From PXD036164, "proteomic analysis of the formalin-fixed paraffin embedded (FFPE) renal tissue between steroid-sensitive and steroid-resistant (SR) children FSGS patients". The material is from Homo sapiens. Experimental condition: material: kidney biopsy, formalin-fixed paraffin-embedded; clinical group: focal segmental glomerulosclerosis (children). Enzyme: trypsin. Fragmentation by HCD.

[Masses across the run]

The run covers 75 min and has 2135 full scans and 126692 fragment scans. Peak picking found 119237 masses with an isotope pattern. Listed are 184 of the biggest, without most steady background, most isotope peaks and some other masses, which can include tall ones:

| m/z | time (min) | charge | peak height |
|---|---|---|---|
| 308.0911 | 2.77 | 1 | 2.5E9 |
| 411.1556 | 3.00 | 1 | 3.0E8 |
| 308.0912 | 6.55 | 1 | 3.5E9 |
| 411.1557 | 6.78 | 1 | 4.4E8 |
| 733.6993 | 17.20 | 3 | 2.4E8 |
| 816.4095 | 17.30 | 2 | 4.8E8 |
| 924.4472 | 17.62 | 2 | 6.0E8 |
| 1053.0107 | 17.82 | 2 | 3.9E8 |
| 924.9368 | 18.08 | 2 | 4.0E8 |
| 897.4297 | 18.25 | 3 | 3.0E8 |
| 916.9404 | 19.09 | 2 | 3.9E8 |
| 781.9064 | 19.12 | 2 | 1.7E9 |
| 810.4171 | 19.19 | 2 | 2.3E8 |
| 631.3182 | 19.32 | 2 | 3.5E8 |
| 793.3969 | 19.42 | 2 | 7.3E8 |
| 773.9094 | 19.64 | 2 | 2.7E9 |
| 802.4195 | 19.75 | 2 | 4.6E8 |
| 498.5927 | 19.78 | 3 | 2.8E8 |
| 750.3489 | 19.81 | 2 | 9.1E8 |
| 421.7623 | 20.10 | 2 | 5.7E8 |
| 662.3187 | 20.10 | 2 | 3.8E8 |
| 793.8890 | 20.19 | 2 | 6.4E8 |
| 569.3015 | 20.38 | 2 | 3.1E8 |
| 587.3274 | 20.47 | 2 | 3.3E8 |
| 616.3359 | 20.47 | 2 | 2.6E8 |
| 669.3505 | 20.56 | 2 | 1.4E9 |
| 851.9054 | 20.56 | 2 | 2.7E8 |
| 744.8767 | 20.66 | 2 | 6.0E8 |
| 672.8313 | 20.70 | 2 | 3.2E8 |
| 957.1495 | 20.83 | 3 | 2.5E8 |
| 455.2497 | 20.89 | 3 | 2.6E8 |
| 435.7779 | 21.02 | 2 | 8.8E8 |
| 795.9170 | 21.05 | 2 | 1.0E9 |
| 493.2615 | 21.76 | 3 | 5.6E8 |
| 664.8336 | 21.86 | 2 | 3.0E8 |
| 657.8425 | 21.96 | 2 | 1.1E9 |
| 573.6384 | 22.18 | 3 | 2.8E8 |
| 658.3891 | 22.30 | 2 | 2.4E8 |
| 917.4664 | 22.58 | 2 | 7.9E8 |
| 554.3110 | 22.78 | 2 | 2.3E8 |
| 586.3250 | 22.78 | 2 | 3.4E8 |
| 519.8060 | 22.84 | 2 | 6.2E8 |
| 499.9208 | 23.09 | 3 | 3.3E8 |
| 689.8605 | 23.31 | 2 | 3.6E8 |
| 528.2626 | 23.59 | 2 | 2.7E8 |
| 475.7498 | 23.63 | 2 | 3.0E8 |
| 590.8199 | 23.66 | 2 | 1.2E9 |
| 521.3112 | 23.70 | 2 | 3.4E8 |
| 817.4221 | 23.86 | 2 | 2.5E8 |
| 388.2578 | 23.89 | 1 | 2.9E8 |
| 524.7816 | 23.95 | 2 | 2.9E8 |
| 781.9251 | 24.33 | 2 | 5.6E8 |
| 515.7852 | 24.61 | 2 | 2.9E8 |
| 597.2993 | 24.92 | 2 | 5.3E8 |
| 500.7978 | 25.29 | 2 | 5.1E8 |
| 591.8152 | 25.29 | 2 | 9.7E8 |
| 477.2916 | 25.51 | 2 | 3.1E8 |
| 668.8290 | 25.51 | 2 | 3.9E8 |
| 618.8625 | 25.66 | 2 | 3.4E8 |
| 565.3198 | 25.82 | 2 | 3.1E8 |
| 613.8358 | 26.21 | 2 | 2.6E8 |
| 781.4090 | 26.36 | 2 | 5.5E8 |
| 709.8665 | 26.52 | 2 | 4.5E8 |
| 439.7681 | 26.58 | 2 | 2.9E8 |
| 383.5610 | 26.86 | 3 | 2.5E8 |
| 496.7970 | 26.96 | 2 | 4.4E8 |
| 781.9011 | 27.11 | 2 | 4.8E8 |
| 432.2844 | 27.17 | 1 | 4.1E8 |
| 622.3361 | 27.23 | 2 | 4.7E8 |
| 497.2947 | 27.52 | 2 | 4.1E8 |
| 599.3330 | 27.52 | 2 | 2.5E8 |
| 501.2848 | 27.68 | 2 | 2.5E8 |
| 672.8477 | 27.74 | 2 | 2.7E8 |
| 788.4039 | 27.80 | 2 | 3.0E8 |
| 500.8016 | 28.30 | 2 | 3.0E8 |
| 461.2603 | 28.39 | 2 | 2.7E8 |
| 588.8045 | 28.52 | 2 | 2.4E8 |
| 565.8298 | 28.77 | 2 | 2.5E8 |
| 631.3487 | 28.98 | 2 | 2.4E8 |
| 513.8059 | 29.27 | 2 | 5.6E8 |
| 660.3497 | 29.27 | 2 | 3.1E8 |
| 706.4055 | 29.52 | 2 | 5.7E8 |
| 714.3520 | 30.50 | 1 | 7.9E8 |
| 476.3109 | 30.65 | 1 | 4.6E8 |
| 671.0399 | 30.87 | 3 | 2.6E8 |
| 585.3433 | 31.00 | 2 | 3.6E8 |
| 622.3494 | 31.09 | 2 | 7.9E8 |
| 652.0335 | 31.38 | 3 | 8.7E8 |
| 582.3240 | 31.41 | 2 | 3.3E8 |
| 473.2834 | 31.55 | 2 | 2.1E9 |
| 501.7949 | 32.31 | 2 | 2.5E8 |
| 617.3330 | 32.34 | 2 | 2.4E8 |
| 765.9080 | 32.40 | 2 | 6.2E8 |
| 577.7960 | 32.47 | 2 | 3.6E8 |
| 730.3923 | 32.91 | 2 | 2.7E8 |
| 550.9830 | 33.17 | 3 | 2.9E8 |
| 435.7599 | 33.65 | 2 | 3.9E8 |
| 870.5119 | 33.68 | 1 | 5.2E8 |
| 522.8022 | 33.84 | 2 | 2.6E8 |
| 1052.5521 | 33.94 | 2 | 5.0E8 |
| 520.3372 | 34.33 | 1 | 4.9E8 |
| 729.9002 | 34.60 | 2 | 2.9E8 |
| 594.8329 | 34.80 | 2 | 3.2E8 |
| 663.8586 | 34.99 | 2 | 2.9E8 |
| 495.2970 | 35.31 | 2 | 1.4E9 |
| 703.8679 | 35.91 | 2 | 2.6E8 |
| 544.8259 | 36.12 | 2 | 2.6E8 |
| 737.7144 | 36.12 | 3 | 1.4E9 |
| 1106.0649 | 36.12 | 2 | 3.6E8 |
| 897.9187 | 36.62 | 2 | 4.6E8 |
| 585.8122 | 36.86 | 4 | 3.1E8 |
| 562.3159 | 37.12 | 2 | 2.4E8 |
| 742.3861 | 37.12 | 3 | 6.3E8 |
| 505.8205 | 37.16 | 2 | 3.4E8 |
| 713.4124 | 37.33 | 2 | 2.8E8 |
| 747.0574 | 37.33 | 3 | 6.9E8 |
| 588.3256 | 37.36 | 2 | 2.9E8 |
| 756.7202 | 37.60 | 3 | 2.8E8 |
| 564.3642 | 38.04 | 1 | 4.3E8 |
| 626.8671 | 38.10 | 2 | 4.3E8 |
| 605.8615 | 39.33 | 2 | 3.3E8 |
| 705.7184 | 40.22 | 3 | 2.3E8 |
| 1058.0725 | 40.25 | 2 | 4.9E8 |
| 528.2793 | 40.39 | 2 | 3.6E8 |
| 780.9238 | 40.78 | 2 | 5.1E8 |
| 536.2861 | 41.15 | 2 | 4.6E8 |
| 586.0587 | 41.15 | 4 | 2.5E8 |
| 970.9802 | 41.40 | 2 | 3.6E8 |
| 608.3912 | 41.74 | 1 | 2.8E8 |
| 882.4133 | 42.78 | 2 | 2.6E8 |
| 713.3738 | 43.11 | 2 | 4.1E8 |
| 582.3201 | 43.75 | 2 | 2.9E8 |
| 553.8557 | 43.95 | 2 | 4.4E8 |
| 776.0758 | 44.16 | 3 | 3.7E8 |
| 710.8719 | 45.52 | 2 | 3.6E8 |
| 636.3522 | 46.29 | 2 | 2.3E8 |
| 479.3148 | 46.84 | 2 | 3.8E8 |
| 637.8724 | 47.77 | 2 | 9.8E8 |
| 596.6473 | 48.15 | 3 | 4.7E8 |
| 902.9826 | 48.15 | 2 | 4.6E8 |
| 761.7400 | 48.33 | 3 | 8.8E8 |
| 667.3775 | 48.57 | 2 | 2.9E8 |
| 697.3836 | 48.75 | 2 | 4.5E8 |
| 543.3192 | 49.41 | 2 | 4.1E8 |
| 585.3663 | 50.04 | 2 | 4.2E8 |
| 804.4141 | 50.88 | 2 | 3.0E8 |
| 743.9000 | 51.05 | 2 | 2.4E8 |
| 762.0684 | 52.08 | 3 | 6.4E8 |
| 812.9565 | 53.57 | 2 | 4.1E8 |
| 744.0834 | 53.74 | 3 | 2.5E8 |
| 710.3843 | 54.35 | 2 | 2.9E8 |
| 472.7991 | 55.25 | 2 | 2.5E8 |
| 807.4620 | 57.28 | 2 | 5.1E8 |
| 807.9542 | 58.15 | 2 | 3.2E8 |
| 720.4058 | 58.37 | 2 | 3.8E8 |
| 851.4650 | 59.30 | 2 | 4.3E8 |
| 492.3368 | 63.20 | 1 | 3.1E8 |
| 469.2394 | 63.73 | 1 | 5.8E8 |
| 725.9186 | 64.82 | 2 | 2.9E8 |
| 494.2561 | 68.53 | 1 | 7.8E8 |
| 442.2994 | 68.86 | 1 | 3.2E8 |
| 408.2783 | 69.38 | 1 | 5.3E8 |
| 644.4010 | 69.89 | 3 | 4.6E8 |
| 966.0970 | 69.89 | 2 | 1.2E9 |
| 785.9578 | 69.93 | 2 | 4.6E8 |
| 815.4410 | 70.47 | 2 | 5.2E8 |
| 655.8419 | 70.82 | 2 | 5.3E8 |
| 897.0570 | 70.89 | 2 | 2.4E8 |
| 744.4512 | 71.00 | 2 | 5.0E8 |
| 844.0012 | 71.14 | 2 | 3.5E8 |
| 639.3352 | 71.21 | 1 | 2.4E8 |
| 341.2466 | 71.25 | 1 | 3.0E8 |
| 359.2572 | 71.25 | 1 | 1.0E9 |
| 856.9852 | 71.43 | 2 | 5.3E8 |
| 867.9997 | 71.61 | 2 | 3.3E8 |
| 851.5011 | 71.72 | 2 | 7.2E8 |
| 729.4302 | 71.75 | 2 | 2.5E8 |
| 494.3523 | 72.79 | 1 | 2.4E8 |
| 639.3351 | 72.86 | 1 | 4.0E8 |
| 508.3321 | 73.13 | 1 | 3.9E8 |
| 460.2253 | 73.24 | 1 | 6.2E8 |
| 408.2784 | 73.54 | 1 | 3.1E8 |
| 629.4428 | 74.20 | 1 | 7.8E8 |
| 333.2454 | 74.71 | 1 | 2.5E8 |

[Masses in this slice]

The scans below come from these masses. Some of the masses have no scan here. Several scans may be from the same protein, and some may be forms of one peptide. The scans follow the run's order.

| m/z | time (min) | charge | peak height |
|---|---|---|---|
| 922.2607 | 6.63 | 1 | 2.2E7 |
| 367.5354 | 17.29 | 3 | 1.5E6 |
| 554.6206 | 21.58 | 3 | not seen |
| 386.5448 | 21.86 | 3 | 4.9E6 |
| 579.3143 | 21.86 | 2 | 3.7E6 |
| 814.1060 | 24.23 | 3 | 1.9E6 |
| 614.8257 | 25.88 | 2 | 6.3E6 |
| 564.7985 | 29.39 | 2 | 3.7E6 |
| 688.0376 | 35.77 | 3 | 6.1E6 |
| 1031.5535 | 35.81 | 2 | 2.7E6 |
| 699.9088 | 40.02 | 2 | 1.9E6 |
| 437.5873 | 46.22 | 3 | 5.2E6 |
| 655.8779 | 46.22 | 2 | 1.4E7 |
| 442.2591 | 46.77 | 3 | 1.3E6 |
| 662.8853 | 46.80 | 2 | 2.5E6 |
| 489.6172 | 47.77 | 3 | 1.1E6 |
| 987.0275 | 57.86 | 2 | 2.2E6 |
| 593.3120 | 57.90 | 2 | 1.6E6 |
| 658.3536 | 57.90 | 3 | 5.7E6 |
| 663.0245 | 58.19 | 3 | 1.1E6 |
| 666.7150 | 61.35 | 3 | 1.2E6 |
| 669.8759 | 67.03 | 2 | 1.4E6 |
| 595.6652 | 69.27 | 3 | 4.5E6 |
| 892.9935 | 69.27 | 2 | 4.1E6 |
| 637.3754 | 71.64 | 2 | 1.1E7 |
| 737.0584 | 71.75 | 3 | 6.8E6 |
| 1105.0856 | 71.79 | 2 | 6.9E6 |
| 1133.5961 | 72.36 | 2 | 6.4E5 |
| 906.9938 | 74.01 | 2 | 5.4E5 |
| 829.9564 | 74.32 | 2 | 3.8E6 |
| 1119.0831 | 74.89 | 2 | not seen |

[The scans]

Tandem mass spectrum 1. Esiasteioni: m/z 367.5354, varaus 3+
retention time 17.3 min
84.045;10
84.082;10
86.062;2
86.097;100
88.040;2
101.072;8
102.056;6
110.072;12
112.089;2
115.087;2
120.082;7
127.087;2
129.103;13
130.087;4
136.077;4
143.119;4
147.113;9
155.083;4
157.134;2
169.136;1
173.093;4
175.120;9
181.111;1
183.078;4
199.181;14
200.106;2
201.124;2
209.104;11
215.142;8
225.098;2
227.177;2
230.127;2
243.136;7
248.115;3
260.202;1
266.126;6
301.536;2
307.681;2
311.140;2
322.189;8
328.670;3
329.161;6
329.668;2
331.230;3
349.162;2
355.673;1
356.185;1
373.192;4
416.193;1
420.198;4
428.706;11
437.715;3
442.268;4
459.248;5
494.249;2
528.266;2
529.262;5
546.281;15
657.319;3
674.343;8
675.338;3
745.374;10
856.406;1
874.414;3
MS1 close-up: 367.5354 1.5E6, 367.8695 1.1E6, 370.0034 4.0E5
Peak identities:
ion	m/z
y1 +R	175.12
y2 +F	322.19
y3 +H	459.25
y3²⁺	230.13
y4 +S	546.28
y5 +Q	674.34
y6 +A	745.37
y6²⁺	373.19
y7 +E	874.41
y7²⁺	437.72
b2 +LL	227.18
y4-H2O	528.27
y5-NH3	657.32
y5-H2O²⁺	328.67
y5-NH3²⁺	329.16
y7-H2O	856.41
y7-H2O²⁺	428.71
a2	199.18
int AQ	200.11
int LE-CO	215.14
int SH	225.10
int LE	243.14
imm E-H2O	84.05
imm L/I	86.10
imm Q	101.07
imm E	102.06
imm H	110.07
imm R-NH3	112.09
imm F	120.08
Rank 1: LLEAQSHFR (prob. 0.99)
Protein: Spectrin alpha chain, non-erythrocytic 1 (SPTAN1, Q13813)

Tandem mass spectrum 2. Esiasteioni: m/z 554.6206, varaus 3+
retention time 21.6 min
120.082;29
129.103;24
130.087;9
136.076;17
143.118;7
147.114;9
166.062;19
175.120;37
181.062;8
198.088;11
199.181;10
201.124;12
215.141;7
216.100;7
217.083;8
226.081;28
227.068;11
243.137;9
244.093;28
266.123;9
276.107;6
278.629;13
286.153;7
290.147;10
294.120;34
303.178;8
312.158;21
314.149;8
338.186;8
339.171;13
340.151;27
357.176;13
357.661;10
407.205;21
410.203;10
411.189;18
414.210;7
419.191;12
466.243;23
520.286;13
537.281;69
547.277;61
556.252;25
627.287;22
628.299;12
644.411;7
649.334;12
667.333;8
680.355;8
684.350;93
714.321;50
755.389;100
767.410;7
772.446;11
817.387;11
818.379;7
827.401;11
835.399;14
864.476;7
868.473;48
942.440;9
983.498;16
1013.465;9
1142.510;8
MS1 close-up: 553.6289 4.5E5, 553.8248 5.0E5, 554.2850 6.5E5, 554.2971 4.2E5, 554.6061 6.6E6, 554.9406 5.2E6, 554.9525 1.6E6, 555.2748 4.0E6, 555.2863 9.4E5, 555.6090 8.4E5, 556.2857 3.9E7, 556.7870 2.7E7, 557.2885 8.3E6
Peak identities: no assignments
Rank 1: no peptide assigned

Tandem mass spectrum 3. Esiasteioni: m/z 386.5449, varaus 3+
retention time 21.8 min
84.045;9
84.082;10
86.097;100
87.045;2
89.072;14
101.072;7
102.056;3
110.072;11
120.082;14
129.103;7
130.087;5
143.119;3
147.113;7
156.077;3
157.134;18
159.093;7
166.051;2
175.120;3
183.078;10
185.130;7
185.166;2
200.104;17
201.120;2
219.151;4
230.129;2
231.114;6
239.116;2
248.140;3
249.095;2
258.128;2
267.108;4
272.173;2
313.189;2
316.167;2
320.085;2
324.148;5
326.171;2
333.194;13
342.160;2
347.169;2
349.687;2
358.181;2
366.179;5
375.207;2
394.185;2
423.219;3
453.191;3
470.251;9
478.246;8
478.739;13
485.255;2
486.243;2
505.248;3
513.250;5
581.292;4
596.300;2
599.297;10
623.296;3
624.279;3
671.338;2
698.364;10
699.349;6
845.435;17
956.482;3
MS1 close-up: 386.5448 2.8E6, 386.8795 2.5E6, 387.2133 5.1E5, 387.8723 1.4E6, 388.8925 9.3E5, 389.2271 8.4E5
Peak identities:
ion	m/z
y1 +K	147.11
y2 +W	333.19
y3 +H	470.25
y4 +E	599.30
y5 +V	698.36
y5²⁺	349.69
y6 +F	845.44
y6²⁺	423.22
b2 +LA	185.13
b3 +Q	313.19
y1-H2O	129.10
y1-NH3	130.09
y2-NH3	316.17
y4-H2O	581.29
y7-H2O²⁺	478.25
y7-NH3²⁺	478.74
b6-NH3	671.34
a2	157.13
int AQ	200.10
int EH-CO	239.12
int EH	267.11
int HW	324.15
int VEH	366.18
int QFV	375.21
int EHW	453.19
int FVEH	513.25
imm E-H2O	84.05
imm K-NH3	84.08
imm L/I	86.10
imm Q	101.07
imm E	102.06
imm H	110.07
imm F	120.08
imm W	159.09
Rank 1: LAQFVEHWK (prob. 0.99)
Protein: Spectrin alpha chain, non-erythrocytic 1 (SPTAN1, Q13813)

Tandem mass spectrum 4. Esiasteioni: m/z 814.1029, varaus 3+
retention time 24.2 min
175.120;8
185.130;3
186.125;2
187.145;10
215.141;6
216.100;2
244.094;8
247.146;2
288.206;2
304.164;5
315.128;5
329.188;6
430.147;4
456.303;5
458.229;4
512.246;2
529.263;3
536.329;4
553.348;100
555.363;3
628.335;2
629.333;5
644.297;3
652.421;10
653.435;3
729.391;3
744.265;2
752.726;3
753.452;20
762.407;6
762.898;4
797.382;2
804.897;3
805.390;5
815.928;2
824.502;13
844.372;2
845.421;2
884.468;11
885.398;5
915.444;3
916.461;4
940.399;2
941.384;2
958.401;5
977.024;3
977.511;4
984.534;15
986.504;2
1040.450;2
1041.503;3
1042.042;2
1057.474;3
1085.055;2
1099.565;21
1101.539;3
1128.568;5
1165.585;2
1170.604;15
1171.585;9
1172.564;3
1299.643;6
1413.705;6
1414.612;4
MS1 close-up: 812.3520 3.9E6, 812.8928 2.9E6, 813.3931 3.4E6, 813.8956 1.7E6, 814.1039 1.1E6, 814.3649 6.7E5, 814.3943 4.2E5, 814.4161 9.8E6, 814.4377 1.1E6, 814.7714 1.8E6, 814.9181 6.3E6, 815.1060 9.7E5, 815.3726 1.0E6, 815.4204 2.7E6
Peak identities:
ion	m/z
y1 +R	175.12
y9	1165.59
y14²⁺	884.47
y16²⁺ +GK	977.02
y18²⁺ +SE	1085.06
y19²⁺ +S	1128.57
y19³⁺	752.73
b2 +AL	185.13
y3-H2O²⁺	186.13
b9-H2O	915.44
b9-H2O²⁺	458.23
b12-H2O²⁺	629.33
Rank 1: ALSSEGKPYVTK(me)EELYQNLTR (prob. 0.35)
Protein: Spectrin alpha chain, non-erythrocytic 1 (SPTAN1, Q13813), if the peptide is right

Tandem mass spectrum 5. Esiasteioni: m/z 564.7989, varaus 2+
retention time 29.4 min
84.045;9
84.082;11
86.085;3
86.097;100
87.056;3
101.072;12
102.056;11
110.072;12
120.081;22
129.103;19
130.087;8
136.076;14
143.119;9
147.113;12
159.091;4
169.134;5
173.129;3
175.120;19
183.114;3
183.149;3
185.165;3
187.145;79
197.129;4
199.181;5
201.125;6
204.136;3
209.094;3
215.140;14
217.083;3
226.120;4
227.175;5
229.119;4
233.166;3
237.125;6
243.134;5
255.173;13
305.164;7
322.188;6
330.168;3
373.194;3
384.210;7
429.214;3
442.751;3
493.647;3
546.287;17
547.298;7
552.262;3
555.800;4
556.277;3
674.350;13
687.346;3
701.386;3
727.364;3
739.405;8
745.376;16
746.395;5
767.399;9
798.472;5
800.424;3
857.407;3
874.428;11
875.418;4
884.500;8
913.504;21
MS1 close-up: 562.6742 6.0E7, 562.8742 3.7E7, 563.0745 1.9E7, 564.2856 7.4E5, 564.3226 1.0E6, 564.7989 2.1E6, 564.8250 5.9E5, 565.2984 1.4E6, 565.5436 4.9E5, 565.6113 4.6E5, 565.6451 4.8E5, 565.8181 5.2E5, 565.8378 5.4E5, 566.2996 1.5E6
Against scan 1, the neutral mass is about 28.00 Da heavier. The peaks in common include scan 1's y1, y2, y4, y5, y6, y6²⁺ and y7. Shifted by that mass: that scan's b2 to 255.17.
Peak identities:
ion	m/z
y1 +R	175.12
y2 +F	322.19
y4 +SH	546.29
y5 +Q	674.35
y6 +A	745.38
y6²⁺	373.19
y7 +E	874.43
b2 +(fo)-LL	255.17
b3 +E	384.21
y2-NH3	305.16
y6-H2O	727.36
y7-NH3	857.41
a2	227.18
parent-H2O²⁺	555.80
parent-NH3²⁺	556.28
int LE-CO	215.14
int LE	243.13
imm E-H2O	84.05
imm L/I	86.10
imm Q	101.07
imm E	102.06
imm H	110.07
imm F	120.08
Rank 1: (fo)-LLEAQSHFR (prob. 0.85)
Protein: Spectrin alpha chain, non-erythrocytic 1 (SPTAN1, Q13813)

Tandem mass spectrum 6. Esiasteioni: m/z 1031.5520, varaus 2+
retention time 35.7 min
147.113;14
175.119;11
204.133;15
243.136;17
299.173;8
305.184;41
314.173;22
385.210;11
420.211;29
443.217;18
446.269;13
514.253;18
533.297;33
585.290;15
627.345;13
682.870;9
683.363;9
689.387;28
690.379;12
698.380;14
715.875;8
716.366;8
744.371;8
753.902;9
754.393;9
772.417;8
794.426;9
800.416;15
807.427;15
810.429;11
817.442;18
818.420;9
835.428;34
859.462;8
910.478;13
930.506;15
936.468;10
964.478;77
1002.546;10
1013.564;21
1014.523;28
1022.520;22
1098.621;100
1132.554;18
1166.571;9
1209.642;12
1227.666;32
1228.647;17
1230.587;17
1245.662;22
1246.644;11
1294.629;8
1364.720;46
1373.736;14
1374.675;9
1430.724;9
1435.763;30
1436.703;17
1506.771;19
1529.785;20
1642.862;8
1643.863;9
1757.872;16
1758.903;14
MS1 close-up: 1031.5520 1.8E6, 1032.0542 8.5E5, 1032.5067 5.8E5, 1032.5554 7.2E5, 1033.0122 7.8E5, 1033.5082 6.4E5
Peak identities:
ion	m/z
y1 +K	147.11
y2 +G	204.13
y3 +T	305.18
y4 +D	420.21
y5 +L	533.30
y7 +GV	689.39
y8 +Q	817.44
y11 +PAI	1098.62
y12 +E	1227.67
y13 +H	1364.72
y13²⁺	682.87
y14 +A	1435.76
y15 +A	1506.77
y15²⁺	753.90
y16²⁺ +L	810.43
y18²⁺ +AE	910.48
b2 +LE	243.14
b3 +A	314.17
b4 +E	443.22
b6 +LA	627.35
b7 +A	698.38
b8 +H	835.43
b9 +E	964.48
b11 +PA	1132.55
b12 +I	1245.66
b13 +Q	1373.74
b14 +G	1430.72
b14²⁺	715.88
b15 +V	1529.79
b16 +L	1642.86
y8-NH3	800.42
y12-H2O	1209.64
parent-H2O²⁺	1022.52
int IQG	299.17
int AELA	385.21
b16 iso1	1643.86
Rank 1: LEAELAAHEPAIQGVLDTGK (prob. 0.99)
Protein: Spectrin alpha chain, non-erythrocytic 1 (SPTAN1, Q13813)

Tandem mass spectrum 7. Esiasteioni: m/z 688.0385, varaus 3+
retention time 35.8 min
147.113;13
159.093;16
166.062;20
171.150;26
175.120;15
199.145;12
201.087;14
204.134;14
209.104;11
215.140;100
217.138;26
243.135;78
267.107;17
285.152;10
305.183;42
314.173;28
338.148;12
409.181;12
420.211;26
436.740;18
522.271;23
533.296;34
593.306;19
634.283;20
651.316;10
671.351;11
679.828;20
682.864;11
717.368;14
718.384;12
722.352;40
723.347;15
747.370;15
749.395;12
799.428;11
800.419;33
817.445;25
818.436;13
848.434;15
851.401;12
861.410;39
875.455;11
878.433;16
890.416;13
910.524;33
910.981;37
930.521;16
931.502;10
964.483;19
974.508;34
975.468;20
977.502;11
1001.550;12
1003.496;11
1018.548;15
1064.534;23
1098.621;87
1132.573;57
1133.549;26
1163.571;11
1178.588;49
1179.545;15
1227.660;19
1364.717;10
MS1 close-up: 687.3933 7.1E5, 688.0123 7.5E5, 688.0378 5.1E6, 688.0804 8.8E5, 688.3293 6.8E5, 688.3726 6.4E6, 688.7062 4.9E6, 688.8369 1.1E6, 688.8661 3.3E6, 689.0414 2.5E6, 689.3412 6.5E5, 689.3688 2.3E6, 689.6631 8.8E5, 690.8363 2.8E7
Same neutral mass as scan 6, at another charge and at about the same time. The peaks in common include that scan's y3, y4, y5, y8, y11, y12, y13 and y13²⁺.
Peak identities:
ion	m/z
y1 +K	147.11
y2 +G	204.13
y3 +T	305.18
y4 +D	420.21
y5 +L	533.30
y8 +QGV	817.45
y9 +I	930.52
y11 +PA	1098.62
y12 +E	1227.66
y13 +H	1364.72
y13²⁺	682.86
y14²⁺ +A	718.38
b2 +LE	243.14
b3 +A	314.17
b9	964.48
b11 +PA	1132.57
y8-H2O	799.43
y8-NH3	800.42
b10-H2O²⁺	522.27
a2	215.14
int EA	201.09
int AH	209.10
int AHE	338.15
Rank 1: LEAELAAHEPAIQGVLDTGK (prob. 0.99)
Protein: Spectrin alpha chain, non-erythrocytic 1 (SPTAN1, Q13813)

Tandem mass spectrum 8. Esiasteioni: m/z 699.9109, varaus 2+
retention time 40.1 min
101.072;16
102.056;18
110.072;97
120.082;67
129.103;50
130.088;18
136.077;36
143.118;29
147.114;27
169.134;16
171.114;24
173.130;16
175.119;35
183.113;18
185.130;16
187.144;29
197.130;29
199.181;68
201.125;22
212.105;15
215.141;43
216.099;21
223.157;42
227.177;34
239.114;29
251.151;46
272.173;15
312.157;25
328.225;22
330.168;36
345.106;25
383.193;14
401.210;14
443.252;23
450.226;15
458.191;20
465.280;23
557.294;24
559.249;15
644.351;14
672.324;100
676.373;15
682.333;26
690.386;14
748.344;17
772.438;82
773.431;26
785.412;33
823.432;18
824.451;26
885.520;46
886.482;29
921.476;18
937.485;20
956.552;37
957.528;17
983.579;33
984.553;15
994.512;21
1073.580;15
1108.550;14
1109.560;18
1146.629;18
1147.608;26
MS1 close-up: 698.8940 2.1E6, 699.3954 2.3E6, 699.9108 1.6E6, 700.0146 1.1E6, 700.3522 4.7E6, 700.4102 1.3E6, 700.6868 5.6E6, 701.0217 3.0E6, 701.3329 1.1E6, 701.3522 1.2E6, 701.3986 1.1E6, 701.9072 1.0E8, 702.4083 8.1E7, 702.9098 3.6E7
Peak identities:
ion	m/z
y1 +R	175.12
y2 +P	272.17
y8	772.44
y9 +L	885.52
y10 +A	956.55
b2 +LS	201.13
b3 +E	330.17
b4 +L	443.25
b2-H2O	183.11
b3-H2O	312.16
a2	173.13
imm E	102.06
Rank 1: LSELALGAASLTPR (prob. 0.99)
Protein: Sodium-dependent phosphate transport protein 2C (SLC34A3, Q8N130)

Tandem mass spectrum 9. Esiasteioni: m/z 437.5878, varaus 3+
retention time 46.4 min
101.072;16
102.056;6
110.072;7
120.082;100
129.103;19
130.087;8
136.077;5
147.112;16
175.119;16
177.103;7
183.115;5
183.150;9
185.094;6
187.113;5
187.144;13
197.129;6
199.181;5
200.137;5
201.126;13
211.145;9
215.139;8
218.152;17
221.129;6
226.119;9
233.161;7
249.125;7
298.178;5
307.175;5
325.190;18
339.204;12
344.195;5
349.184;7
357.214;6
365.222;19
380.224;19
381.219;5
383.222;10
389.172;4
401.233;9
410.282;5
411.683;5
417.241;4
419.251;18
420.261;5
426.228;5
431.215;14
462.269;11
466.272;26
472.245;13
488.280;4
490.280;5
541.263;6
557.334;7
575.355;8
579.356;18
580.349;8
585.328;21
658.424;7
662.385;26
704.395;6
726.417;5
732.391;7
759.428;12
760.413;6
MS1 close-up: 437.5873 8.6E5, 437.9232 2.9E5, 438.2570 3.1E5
Peak identities:
ion	m/z
y1 +K	147.11
y2 +A	218.15
y3 +F	365.22
y3²⁺	183.12
y4 +T	466.27
y5 +L	579.36
y6 +F	726.42
y7²⁺ +L	420.26
b3 +KVE	357.21
b4 +D	472.25
b5 +L	585.33
b6 +F	732.39
y1-H2O	129.10
y1-NH3	130.09
y2-NH3	201.13
b2-NH3	211.15
b3-H2O	339.20
a5	557.33
int LT-CO	187.14
int LT-H2O	197.13
int LT	215.14
int TF-CO	221.13
int TF	249.13
imm E	102.06
imm F	120.08
Rank 1: KVEDLFLTFAK (prob. 0.99)
Protein: Spectrin alpha chain, non-erythrocytic 1 (SPTAN1, Q13813)

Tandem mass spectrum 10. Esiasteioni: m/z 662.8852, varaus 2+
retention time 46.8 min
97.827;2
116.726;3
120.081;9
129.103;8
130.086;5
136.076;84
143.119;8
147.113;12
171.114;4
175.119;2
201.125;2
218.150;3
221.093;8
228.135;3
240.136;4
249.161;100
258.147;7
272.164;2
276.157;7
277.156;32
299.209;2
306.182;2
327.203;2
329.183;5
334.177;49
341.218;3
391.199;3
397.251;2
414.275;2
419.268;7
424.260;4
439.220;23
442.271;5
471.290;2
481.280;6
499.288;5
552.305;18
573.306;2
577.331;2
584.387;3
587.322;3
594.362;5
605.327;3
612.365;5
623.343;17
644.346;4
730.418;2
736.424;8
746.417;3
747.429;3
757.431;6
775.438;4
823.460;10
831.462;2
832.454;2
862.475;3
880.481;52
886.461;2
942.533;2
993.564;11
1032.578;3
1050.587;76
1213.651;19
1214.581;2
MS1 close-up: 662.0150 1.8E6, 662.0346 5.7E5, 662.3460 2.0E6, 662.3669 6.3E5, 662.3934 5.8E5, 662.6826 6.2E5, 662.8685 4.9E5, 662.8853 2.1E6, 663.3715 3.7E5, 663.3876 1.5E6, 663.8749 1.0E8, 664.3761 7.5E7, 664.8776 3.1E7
Peak identities: no assignments
Rank 1: unassigned

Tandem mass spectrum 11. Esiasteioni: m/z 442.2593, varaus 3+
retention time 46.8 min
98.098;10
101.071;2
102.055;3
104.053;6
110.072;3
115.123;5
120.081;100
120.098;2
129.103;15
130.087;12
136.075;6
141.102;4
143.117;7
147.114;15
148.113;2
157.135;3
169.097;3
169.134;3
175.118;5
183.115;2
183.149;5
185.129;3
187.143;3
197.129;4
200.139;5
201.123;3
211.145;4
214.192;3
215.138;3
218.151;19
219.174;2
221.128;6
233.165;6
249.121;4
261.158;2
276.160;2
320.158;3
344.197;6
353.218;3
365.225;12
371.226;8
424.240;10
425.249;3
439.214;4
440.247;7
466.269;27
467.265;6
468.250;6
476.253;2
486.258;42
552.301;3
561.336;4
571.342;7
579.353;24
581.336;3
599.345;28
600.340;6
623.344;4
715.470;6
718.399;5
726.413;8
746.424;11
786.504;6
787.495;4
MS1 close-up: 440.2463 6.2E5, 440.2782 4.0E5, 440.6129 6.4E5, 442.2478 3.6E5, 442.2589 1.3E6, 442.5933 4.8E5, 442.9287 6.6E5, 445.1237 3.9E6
Peak identities:
ion	m/z
y1 +K	147.11
y2 +A	218.15
y3 +F	365.23
y3²⁺	183.12
y4 +T	466.27
y5 +L	579.35
y6 +F	726.41
b3 +KVE(me)	371.23
b4 +D	486.26
b5 +L	599.35
b6 +F	746.42
y1-H2O	129.10
y1-NH3	130.09
y2-H2O	200.14
y2-NH3	201.12
y5-H2O	561.34
b2-NH3	211.15
b3-H2O	353.22
b4-H2O	468.25
b5-H2O	581.34
int LT-CO	187.14
int LT-H2O	197.13
int LT	215.14
imm F	120.08
Rank 1: KVE(me)DLFLTFAK (prob. 0.40); alternatively K(me)VEDLFLTFAK (prob. 0.40)
Same sequence; the site is what is uncertain.
Protein: Spectrin alpha chain, non-erythrocytic 1 (SPTAN1, Q13813)

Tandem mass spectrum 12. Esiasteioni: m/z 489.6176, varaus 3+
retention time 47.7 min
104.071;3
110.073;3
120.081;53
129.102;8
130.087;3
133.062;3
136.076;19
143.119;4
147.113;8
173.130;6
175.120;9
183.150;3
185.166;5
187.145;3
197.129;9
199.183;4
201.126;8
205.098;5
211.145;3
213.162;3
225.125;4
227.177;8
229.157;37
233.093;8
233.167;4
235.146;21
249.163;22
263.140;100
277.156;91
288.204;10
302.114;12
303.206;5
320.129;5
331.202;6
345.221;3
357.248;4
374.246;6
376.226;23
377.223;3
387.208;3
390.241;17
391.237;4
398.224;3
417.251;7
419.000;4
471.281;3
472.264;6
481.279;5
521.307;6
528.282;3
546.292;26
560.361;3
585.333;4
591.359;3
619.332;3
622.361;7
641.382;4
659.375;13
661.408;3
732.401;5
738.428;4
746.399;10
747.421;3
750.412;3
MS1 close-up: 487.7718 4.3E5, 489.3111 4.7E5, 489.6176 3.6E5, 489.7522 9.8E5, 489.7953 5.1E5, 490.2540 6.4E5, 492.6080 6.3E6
Peak identities:
ion	m/z
y1 +K	147.11
y2 +K(fo)	303.21
y3 +A	374.25
y4 +F	521.31
y5 +T	622.36
b5	585.33
b6 +F	732.40
y1-H2O	129.10
y1-NH3	130.09
b2-NH3	211.15
imm F	120.08
Rank 1: KVEDLFLTFAK(fo)K (prob. 0.35)
Protein: Spectrin alpha chain, non-erythrocytic 1 (SPTAN1, Q13813), if the peptide is right

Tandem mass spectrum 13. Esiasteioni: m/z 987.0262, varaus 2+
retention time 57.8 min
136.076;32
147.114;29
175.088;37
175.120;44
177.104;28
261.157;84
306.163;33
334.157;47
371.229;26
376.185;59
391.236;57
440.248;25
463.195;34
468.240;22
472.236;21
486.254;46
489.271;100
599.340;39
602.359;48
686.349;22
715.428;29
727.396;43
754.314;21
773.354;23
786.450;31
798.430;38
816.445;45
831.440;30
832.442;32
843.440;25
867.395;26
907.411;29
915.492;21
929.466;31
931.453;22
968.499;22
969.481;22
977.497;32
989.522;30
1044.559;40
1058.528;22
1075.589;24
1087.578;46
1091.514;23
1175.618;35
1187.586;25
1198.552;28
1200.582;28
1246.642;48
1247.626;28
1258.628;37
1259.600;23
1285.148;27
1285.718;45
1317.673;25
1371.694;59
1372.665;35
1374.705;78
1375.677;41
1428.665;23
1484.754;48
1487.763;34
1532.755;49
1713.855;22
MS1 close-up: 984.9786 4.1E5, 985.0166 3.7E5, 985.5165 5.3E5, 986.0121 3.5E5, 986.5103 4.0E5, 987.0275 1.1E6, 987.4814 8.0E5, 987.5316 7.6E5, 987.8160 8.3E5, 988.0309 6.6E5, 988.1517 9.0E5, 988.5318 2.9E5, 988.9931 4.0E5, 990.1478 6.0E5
Peak identities:
ion	m/z
y1 +K	147.11
y2 +N	261.16
y3 +D	376.19
y4 +L	489.27
y5 +I	602.36
y6 +L	715.43
y9 +EEA	1044.56
y10 +M	1175.62
y11 +A	1246.64
y12 +A	1317.67
y13 +G	1374.71
y14 +L	1487.76
b3 +KIE	371.23
b4 +D	486.25
b5 +L	599.34
b7 +GA	727.40
b8 +A	798.43
b9 +M	929.47
b10 +E	1058.53
b13 +EAL	1371.69
b13²⁺	686.35
b14 +I	1484.75
y4-NH3	472.24
y16-H2O	1713.86
b4-H2O	468.24
Rank 1: KIEDLGAAMEEALILDNK (prob. 0.99)
Protein: Spectrin alpha chain, non-erythrocytic 1 (SPTAN1, Q13813)

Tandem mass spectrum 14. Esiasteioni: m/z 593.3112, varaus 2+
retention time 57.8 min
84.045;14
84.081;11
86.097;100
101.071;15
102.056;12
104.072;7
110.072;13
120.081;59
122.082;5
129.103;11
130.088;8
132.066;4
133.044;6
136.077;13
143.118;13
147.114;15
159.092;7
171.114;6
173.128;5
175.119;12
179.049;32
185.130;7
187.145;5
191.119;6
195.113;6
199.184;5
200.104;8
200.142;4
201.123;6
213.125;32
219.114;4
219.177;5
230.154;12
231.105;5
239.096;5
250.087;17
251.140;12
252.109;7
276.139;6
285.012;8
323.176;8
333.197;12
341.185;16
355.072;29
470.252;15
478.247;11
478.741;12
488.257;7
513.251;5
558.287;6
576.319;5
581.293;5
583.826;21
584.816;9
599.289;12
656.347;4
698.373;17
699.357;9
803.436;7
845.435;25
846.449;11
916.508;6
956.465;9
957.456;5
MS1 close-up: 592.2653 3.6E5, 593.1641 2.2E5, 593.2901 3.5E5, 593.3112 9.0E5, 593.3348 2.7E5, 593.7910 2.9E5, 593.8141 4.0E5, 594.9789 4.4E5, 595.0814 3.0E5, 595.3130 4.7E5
Relative to scan 3, the neutral mass is about 27.99 Da heavier. Shared peaks include that scan's y1, y2, y3, y4, y5 and y6. Moved by the same mass: scan 3's b2 to 213.13, b3 to 341.19.
Peak identities:
ion	m/z
y1 +K	147.11
y2 +W	333.20
y3 +H	470.25
y4 +E	599.29
y5 +V	698.37
y6 +F	845.44
b2 +(fo)-LA	213.13
b3 +Q	341.19
b4 +F	488.26
y1-H2O	129.10
y1-NH3	130.09
y4-H2O	581.29
y7-NH3	956.47
y7-H2O²⁺	478.25
y7-NH3²⁺	478.74
b2-H2O	195.11
b3-H2O	323.18
a2	185.13
int AQ	200.10
int FVEH	513.25
imm E-H2O	84.05
imm K-NH3	84.08
imm L/I	86.10
imm Q	101.07
imm E	102.06
imm H	110.07
imm F	120.08
imm W	159.09
Rank 1: (fo)-LAQFVEHWK (prob. 0.85)
Protein: Spectrin alpha chain, non-erythrocytic 1 (SPTAN1, Q13813)

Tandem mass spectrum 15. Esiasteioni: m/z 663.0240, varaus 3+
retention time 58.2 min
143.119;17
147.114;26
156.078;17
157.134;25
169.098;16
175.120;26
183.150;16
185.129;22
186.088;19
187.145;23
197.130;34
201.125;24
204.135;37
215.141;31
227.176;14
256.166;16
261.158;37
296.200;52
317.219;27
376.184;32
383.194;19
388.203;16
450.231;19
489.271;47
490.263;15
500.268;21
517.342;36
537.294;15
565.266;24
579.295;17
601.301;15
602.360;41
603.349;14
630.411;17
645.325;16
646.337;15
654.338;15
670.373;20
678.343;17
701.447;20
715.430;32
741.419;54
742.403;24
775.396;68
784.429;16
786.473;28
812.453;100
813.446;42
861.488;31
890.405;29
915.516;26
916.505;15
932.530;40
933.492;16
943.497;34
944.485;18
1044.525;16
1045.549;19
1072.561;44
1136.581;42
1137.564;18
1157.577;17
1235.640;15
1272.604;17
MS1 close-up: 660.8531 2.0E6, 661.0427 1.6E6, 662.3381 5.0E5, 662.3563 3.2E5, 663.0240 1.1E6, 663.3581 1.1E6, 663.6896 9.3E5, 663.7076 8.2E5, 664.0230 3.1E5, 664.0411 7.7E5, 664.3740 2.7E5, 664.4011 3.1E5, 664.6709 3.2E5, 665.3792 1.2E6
Compared with scan 13, this peptide measures about 14.01 Da heavier. Shared peaks include that scan's y1, y2, y3, y4, y5 and y6. Moved by the same mass: scan 13's b4 to 500.27, b7 to 741.42, b8 to 812.45, b9 to 943.50.
Peak identities:
ion	m/z
y1 +K	147.11
y2 +N	261.16
y3 +D	376.18
y4 +L	489.27
y5 +I	602.36
y6 +L	715.43
y7 +A	786.47
y8 +E	915.52
b4	500.27
b6 +LG	670.37
b7 +A	741.42
b8 +A	812.45
b9 +M	943.50
b11²⁺ +EE	601.30
b12 +A	1272.60
y10-H2O	1157.58
y10-H2O²⁺	579.30
Rank 1: K(me)IEDLGAAMEEALILDNK (prob. 0.85)
Protein: Spectrin alpha chain, non-erythrocytic 1 (SPTAN1, Q13813)

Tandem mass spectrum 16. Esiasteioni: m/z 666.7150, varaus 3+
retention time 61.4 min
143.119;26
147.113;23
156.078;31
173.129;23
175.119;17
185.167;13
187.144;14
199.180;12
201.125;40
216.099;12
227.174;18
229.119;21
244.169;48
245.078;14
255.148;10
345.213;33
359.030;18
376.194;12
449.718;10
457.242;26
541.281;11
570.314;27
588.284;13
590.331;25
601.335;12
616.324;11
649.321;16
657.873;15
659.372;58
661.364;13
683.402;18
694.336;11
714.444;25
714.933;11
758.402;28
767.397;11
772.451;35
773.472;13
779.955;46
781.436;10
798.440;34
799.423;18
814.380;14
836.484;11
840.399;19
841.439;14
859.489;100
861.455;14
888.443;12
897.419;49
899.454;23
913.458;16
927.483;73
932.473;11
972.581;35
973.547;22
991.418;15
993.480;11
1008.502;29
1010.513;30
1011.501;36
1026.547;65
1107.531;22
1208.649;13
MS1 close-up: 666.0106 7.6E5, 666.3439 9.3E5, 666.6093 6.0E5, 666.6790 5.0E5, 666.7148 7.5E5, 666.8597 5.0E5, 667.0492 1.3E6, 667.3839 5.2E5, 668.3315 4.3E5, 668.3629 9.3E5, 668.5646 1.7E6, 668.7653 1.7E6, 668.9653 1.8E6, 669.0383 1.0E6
Peak identities:
ion	m/z
y1 +K	147.11
y2 +P	244.17
y3 +T	345.21
y6 +SQV	659.37
y7 +L	772.45
y8 +S	859.49
y9 +I	972.58
b4	457.24
b4²⁺	229.12
b5 +I	570.31
b6 +L	683.40
b7 +D	798.44
b8 +E	927.48
b9 +V	1026.55
b11-H2O	1208.65
b12-H2O²⁺	661.36
int IS-CO	173.13
int IL-CO	199.18
int IS	201.13
int SQ	216.10
int IL	227.17
int DE	245.08
Rank 1: AK(me)NEILDEVISLSQVTPK (prob. 0.60); alternatively AKNE(me)ILDEVISLSQVTPK (prob. 0.25)
Same sequence; the site is what is uncertain.
Protein: Dynamin-like GTPase OPA1, mitochondrial (OPA1, O60313)

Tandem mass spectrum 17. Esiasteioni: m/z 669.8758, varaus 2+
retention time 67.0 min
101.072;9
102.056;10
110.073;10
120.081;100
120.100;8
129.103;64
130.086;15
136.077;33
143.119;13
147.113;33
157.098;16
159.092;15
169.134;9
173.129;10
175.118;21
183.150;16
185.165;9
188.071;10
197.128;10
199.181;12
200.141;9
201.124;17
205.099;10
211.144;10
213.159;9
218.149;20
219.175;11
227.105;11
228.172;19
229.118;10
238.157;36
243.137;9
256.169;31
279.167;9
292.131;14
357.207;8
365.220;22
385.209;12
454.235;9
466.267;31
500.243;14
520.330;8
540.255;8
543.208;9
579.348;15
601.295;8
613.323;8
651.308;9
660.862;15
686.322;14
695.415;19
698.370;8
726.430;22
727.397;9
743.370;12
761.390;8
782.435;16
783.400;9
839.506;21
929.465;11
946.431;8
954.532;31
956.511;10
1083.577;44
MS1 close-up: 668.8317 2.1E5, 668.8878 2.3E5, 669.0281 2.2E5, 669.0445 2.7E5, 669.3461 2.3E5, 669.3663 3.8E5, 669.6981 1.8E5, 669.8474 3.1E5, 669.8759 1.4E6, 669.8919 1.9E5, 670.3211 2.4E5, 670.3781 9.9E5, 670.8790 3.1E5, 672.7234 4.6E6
Compared with scan 9, the neutral mass is about 28.00 Da heavier. The peaks in common include that scan's y1, y2, y3, y4, y5 and y6. Shifted by that mass: that scan's b3 to 385.21, b4 to 500.24, b5 to 613.32.
Peak identities:
ion	m/z
y1 +K	147.11
y2 +A	218.15
y3 +F	365.22
y4 +T	466.27
y5 +L	579.35
y6 +F	726.43
y7 +L	839.51
y8 +D	954.53
y9 +E	1083.58
b1 +(fo)-K	157.10
b2 +V	256.17
b3 +E	385.21
b4 +D	500.24
b5 +L	613.32
y1-NH3	130.09
y2-H2O	200.14
y2-NH3	201.12
b2-H2O	238.16
b6-NH3	743.37
b8-H2O	956.51
a1	129.10
a2	228.17
parent-H2O²⁺	660.86
int VE	229.12
imm E	102.06
imm F	120.08
Rank 1: (fo)-KVEDLFLTFAK (prob. 0.85)
Protein: Spectrin alpha chain, non-erythrocytic 1 (SPTAN1, Q13813)

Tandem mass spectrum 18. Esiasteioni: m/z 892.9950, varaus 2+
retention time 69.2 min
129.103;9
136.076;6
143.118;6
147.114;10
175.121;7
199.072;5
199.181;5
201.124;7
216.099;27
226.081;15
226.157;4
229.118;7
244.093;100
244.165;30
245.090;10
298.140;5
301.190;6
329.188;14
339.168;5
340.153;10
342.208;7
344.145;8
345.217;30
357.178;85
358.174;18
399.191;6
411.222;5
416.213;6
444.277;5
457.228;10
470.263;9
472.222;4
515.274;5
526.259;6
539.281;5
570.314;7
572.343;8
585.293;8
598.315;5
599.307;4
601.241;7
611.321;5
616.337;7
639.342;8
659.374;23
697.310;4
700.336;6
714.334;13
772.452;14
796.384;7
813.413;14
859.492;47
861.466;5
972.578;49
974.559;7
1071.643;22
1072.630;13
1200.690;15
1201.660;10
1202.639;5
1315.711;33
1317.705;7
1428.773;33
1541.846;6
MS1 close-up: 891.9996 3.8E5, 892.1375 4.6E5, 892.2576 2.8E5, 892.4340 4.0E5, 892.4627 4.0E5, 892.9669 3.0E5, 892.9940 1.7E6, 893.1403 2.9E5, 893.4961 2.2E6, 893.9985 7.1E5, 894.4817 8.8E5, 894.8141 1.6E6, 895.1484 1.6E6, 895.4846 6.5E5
Peak identities:
ion	m/z
y1 +K	147.11
y2 +P	244.17
y3 +T	345.22
y4 +V	444.28
y5 +Q	572.34
y6 +S	659.37
y7 +L	772.45
y8 +S	859.49
y9 +I	972.58
y10 +V	1071.64
y11 +E	1200.69
y12 +D	1315.71
b2 +NE	244.09
b3 +I	357.18
b4 +L	470.26
b5 +D	585.29
b6 +E	714.33
b7 +V	813.41
y1-H2O	129.10
y2-H2O	226.16
b2-H2O	226.08
b3-H2O	339.17
b3-NH3	340.15
b6-NH3	697.31
b7-NH3	796.38
a2	216.10
a3	329.19
int IS	201.12
int LD	229.12
int DEV	344.15
int SLSQ	416.21
int LDEV	457.23
Rank 1: NEILDEVISLSQVTPK (prob. 0.99)
Protein: Dynamin-like GTPase OPA1, mitochondrial (OPA1, O60313)

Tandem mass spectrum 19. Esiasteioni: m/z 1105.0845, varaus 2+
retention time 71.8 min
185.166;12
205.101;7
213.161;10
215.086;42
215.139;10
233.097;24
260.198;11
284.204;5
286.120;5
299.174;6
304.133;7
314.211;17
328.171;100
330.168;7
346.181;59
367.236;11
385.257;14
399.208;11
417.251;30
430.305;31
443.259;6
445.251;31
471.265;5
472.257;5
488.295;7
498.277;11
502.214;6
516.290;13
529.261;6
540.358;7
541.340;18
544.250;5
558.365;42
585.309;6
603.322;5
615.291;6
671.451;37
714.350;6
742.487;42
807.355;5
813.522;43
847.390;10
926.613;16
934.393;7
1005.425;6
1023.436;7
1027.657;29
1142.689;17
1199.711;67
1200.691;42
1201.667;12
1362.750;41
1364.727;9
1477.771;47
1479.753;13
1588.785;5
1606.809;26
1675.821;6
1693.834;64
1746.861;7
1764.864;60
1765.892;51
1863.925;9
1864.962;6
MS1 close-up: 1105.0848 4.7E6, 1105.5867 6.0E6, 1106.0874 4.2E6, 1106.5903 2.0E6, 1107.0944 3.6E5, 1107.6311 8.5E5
Peak identities:
ion	m/z
y2 +LK	260.20
y4 +GL	430.31
y5 +Q	558.37
y6 +I	671.45
y7 +A	742.49
y8 +A	813.52
y9 +L	926.61
y10 +T	1027.66
y11 +D	1142.69
y12 +G	1199.71
b2 +MT	233.10
b3 +L	346.18
b4 +V	445.25
b5 +A	516.29
b6 +S	603.32
b8 +ED	847.39
y5-NH3	541.34
b2-H2O	215.09
b3-H2O	328.17
b5-H2O	498.28
b6-H2O	585.31
b7-H2O	714.35
a2	205.10
a5	488.30
int LV-CO	185.17
int LV	213.16
int TL	215.14
int IQG	299.17
int TLV	314.21
int DTL	330.17
Rank 1: MTLVASEDYGDTLAAIQGLLK (prob. 0.99)
Protein: Spectrin alpha chain, non-erythrocytic 1 (SPTAN1, Q13813)

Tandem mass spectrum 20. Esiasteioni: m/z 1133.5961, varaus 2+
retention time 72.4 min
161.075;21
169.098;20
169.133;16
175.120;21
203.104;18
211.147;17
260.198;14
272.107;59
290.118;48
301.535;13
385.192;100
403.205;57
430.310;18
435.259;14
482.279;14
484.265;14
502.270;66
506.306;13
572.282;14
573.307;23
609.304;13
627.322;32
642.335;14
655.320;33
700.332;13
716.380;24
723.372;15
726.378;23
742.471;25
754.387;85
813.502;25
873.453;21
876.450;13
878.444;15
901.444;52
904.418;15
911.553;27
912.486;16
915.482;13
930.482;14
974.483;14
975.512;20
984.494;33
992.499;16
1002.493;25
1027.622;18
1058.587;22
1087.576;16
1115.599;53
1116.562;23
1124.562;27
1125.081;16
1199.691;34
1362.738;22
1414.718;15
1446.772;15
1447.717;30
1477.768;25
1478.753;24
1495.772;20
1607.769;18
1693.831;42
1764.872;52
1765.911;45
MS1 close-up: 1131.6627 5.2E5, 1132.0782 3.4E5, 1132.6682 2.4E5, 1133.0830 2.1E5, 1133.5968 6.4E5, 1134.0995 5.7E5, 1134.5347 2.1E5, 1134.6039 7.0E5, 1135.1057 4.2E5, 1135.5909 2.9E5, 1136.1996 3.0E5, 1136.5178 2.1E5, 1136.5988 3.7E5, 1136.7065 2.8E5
Relative to scan 19, the neutral mass is about 57.02 Da heavier. The peaks in common include that scan's y2, y4, y7 and y12. Shifted by that mass: that scan's b2 to 290.12, b3 to 403.21, b4 to 502.27, b5 to 573.31, b8 to 904.42.
Peak identities:
ion	m/z
y2 +LK	260.20
y4 +GL	430.31
y7 +AIQ	742.47
y12	1199.69
y13 +Y	1362.74
y14 +D	1477.77
y16 +SE	1693.83
y17 +A	1764.87
b2 +(cam)-MT	290.12
b3 +L	403.21
b4 +V	502.27
b5 +A	573.31
b8 +SED	904.42
b2-H2O	272.11
b3-H2O	385.19
b4-H2O	484.27
b6-H2O	642.34
a1	161.08
parent-H2O²⁺	1124.56
parent-NH3²⁺	1125.08
Rank 1: (cam)-MTLVASEDYGDTLAAIQGLLK (prob. 0.75)
Protein: Spectrin alpha chain, non-erythrocytic 1 (SPTAN1, Q13813), if the peptide is right

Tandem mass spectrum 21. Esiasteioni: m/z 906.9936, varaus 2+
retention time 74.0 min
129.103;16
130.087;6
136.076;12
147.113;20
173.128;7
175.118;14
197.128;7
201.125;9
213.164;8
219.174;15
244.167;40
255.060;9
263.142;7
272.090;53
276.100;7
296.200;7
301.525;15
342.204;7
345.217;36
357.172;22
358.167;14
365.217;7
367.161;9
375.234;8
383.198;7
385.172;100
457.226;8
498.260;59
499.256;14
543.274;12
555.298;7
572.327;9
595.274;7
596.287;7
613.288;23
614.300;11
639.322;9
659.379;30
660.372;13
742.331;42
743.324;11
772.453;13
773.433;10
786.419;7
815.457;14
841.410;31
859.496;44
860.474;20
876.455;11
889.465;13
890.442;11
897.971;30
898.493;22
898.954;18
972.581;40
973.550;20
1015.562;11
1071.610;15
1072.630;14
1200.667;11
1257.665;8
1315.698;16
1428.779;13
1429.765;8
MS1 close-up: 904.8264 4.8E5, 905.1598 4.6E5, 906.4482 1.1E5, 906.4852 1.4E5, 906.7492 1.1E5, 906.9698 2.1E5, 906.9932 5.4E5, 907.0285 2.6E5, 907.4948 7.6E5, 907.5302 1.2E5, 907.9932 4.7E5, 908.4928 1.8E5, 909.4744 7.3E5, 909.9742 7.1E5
Relative to scan 18, the neutral mass is about 28.00 Da heavier. Shared peaks include scan 18's y1, y2, y3, y6, y8 and y9. Moved by the same mass: scan 18's b2 to 272.09, b3 to 385.17, b4 to 498.26, b5 to 613.29, b6 to 742.33.
Peak identities:
ion	m/z
y1 +K	147.11
y2 +P	244.17
y3 +T	345.22
y6 +SQV	659.38
y8 +SL	859.50
y9 +I	972.58
b2 +(fo)-NE	272.09
b3 +I	385.17
b4 +L	498.26
b5 +D	613.29
b6 +E	742.33
b7 +V	841.41
y1-H2O	129.10
y1-NH3	130.09
b2-NH3	255.06
b3-H2O	367.16
b5-H2O	595.27
int IS-CO	173.13
int IS	201.13
int ILD	342.20
int LDE	358.17
Rank 1: (fo)-NEILDEVISLSQVTPK (prob. 0.90)
Protein: Dynamin-like GTPase OPA1, mitochondrial (OPA1, O60313)

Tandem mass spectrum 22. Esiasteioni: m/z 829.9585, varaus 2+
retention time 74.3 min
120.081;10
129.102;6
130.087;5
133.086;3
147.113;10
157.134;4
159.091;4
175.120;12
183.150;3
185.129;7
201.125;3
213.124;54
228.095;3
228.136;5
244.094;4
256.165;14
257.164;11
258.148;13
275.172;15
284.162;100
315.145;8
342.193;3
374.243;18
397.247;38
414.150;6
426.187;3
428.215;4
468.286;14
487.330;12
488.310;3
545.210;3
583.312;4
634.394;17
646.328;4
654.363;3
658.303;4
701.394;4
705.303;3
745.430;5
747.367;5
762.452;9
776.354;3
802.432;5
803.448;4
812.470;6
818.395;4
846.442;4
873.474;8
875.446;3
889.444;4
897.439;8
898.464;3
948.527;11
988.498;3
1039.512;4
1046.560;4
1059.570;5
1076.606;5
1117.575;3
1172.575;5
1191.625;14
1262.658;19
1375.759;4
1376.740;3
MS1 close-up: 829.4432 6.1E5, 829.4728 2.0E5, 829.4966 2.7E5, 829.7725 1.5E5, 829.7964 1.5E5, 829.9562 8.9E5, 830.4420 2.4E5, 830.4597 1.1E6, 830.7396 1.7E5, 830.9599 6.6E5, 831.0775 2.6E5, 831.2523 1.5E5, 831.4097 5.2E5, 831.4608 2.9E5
Peak identities:
ion	m/z
y1 +K	147.11
y2 +Q	275.17
y3 +V	374.24
y4 +L	487.33
y5 +F	634.39
y6 +Q	762.45
y7 +W	948.53
y8 +Q	1076.61
y9 +D	1191.63
y10 +A	1262.66
y11 +L	1375.76
b2 +(fo)-LA	213.12
b3 +A	284.16
b4 +L	397.25
b5 +A	468.29
b6 +D	583.31
b8 +QW	897.44
b10 +QF	1172.58
y1-H2O	129.10
y1-NH3	130.09
y2-H2O	257.16
y2-NH3	258.15
y6-NH3	745.43
y8-NH3	1059.57
a2	185.13
a3	256.17
int VQ	228.14
int DQ	244.09
int QW	315.15
int LADQ	428.22
imm F	120.08
imm W	159.09
Rank 1: (fo)-LAALADQWQFLVQK (prob. 0.90)
Protein: Spectrin alpha chain, non-erythrocytic 1 (SPTAN1, Q13813)

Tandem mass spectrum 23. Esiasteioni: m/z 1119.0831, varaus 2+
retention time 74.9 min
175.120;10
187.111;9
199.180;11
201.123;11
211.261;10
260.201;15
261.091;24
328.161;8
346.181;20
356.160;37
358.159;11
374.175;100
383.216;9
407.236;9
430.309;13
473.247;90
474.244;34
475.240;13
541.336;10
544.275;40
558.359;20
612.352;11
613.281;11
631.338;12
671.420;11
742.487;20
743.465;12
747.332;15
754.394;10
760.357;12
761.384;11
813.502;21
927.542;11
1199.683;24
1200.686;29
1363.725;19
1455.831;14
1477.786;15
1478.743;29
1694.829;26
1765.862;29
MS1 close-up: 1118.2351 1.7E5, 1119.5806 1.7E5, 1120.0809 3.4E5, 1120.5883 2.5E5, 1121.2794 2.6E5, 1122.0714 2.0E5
Relative to scan 19, this peptide measures about 28.00 Da heavier. The peaks in common include that scan's y2, y4, y5 and y7. Shifted by that mass: scan 19's b2 to 261.09, b3 to 374.18, b4 to 473.25, b5 to 544.28.
Peak identities:
ion	m/z
y2 +LK	260.20
y4 +GL	430.31
y5 +Q	558.36
y7 +AI	742.49
y12	1199.68
y14 +DY	1477.79
b2 +(fo)-MT	261.09
b3 +L	374.18
b4 +V	473.25
b5 +A	544.28
b7 +SE	760.36
y5-NH3	541.34
b3-H2O	356.16
a3	346.18
y12 iso1	1200.69
Rank 1: (fo)-MTLVASEDYGDTLAAIQGLLK (prob. 0.90)
Protein: Spectrin alpha chain, non-erythrocytic 1 (SPTAN1, Q13813)

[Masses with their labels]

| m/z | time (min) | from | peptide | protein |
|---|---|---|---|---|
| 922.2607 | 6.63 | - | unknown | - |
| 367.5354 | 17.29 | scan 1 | LLEAQSHFR | SPTAN1 |
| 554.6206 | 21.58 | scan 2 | unknown | - |
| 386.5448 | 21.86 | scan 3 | LAQFVEHWK | SPTAN1 |
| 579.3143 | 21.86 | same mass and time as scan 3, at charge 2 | LAQFVEHWK | SPTAN1 |
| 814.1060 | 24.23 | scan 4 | ALSSEGKPYVTK(me)EELYQNLTR (only a guess) | SPTAN1, if the peptide is right |
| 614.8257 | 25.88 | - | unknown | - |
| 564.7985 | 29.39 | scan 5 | (fo)-LLEAQSHFR | SPTAN1 |
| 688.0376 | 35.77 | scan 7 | LEAELAAHEPAIQGVLDTGK | SPTAN1 |
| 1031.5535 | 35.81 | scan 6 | LEAELAAHEPAIQGVLDTGK | SPTAN1 |
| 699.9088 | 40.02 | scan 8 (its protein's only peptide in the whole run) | LSELALGAASLTPR | SLC34A3 (rests on one peptide) |
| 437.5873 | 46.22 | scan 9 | KVEDLFLTFAK | SPTAN1 |
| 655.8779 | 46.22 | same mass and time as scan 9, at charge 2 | KVEDLFLTFAK | SPTAN1 |
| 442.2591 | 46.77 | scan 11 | KVE(me)DLFLTFAK (site uncertain) | SPTAN1 |
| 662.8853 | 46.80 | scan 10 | unknown | - |
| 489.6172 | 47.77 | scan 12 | KVEDLFLTFAK(fo)K (only a guess) | SPTAN1, if the peptide is right |
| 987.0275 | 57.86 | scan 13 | KIEDLGAAMEEALILDNK | SPTAN1 |
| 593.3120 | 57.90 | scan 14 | (fo)-LAQFVEHWK | SPTAN1 |
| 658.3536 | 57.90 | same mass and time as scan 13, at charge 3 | KIEDLGAAMEEALILDNK | SPTAN1 |
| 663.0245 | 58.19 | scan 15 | K(me)IEDLGAAMEEALILDNK | SPTAN1 |
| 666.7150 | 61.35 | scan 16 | AK(me)NEILDEVISLSQVTPK (site uncertain) | OPA1 |
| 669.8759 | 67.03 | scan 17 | (fo)-KVEDLFLTFAK | SPTAN1 |
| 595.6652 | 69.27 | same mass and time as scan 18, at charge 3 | NEILDEVISLSQVTPK | OPA1 |
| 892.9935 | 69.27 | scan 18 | NEILDEVISLSQVTPK | OPA1 |
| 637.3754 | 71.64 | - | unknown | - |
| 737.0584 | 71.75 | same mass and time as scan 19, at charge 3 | MTLVASEDYGDTLAAIQGLLK | SPTAN1 |
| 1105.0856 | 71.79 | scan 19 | MTLVASEDYGDTLAAIQGLLK | SPTAN1 |
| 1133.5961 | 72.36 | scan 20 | (cam)-MTLVASEDYGDTLAAIQGLLK (uncertain) | SPTAN1, if the peptide is right |
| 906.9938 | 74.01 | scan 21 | (fo)-NEILDEVISLSQVTPK | OPA1 |
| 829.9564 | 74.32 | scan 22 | (fo)-LAALADQWQFLVQK | SPTAN1 |
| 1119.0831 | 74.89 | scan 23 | (fo)-MTLVASEDYGDTLAAIQGLLK | SPTAN1 |

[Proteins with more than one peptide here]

- Scans 1, 3, 5, 6, 7, 9, 11, 13, 14, 15, 17, 19, 22 and 23: 7 peptides of Spectrin alpha chain, non-erythrocytic 1 (SPTAN1, Q13813). These scans cover residues 1633-1646, 1809-1828, 1845-1853, 1890-1910, 2079-2098 and 2264-2281 of its 2472 residues. Scans 4, 12 and 20 may belong here too.
- Scans 16, 18 and 21: 2 peptides of Dynamin-like GTPase OPA1, mitochondrial (OPA1, O60313). These scans cover residues 597-614 of its 960 residues.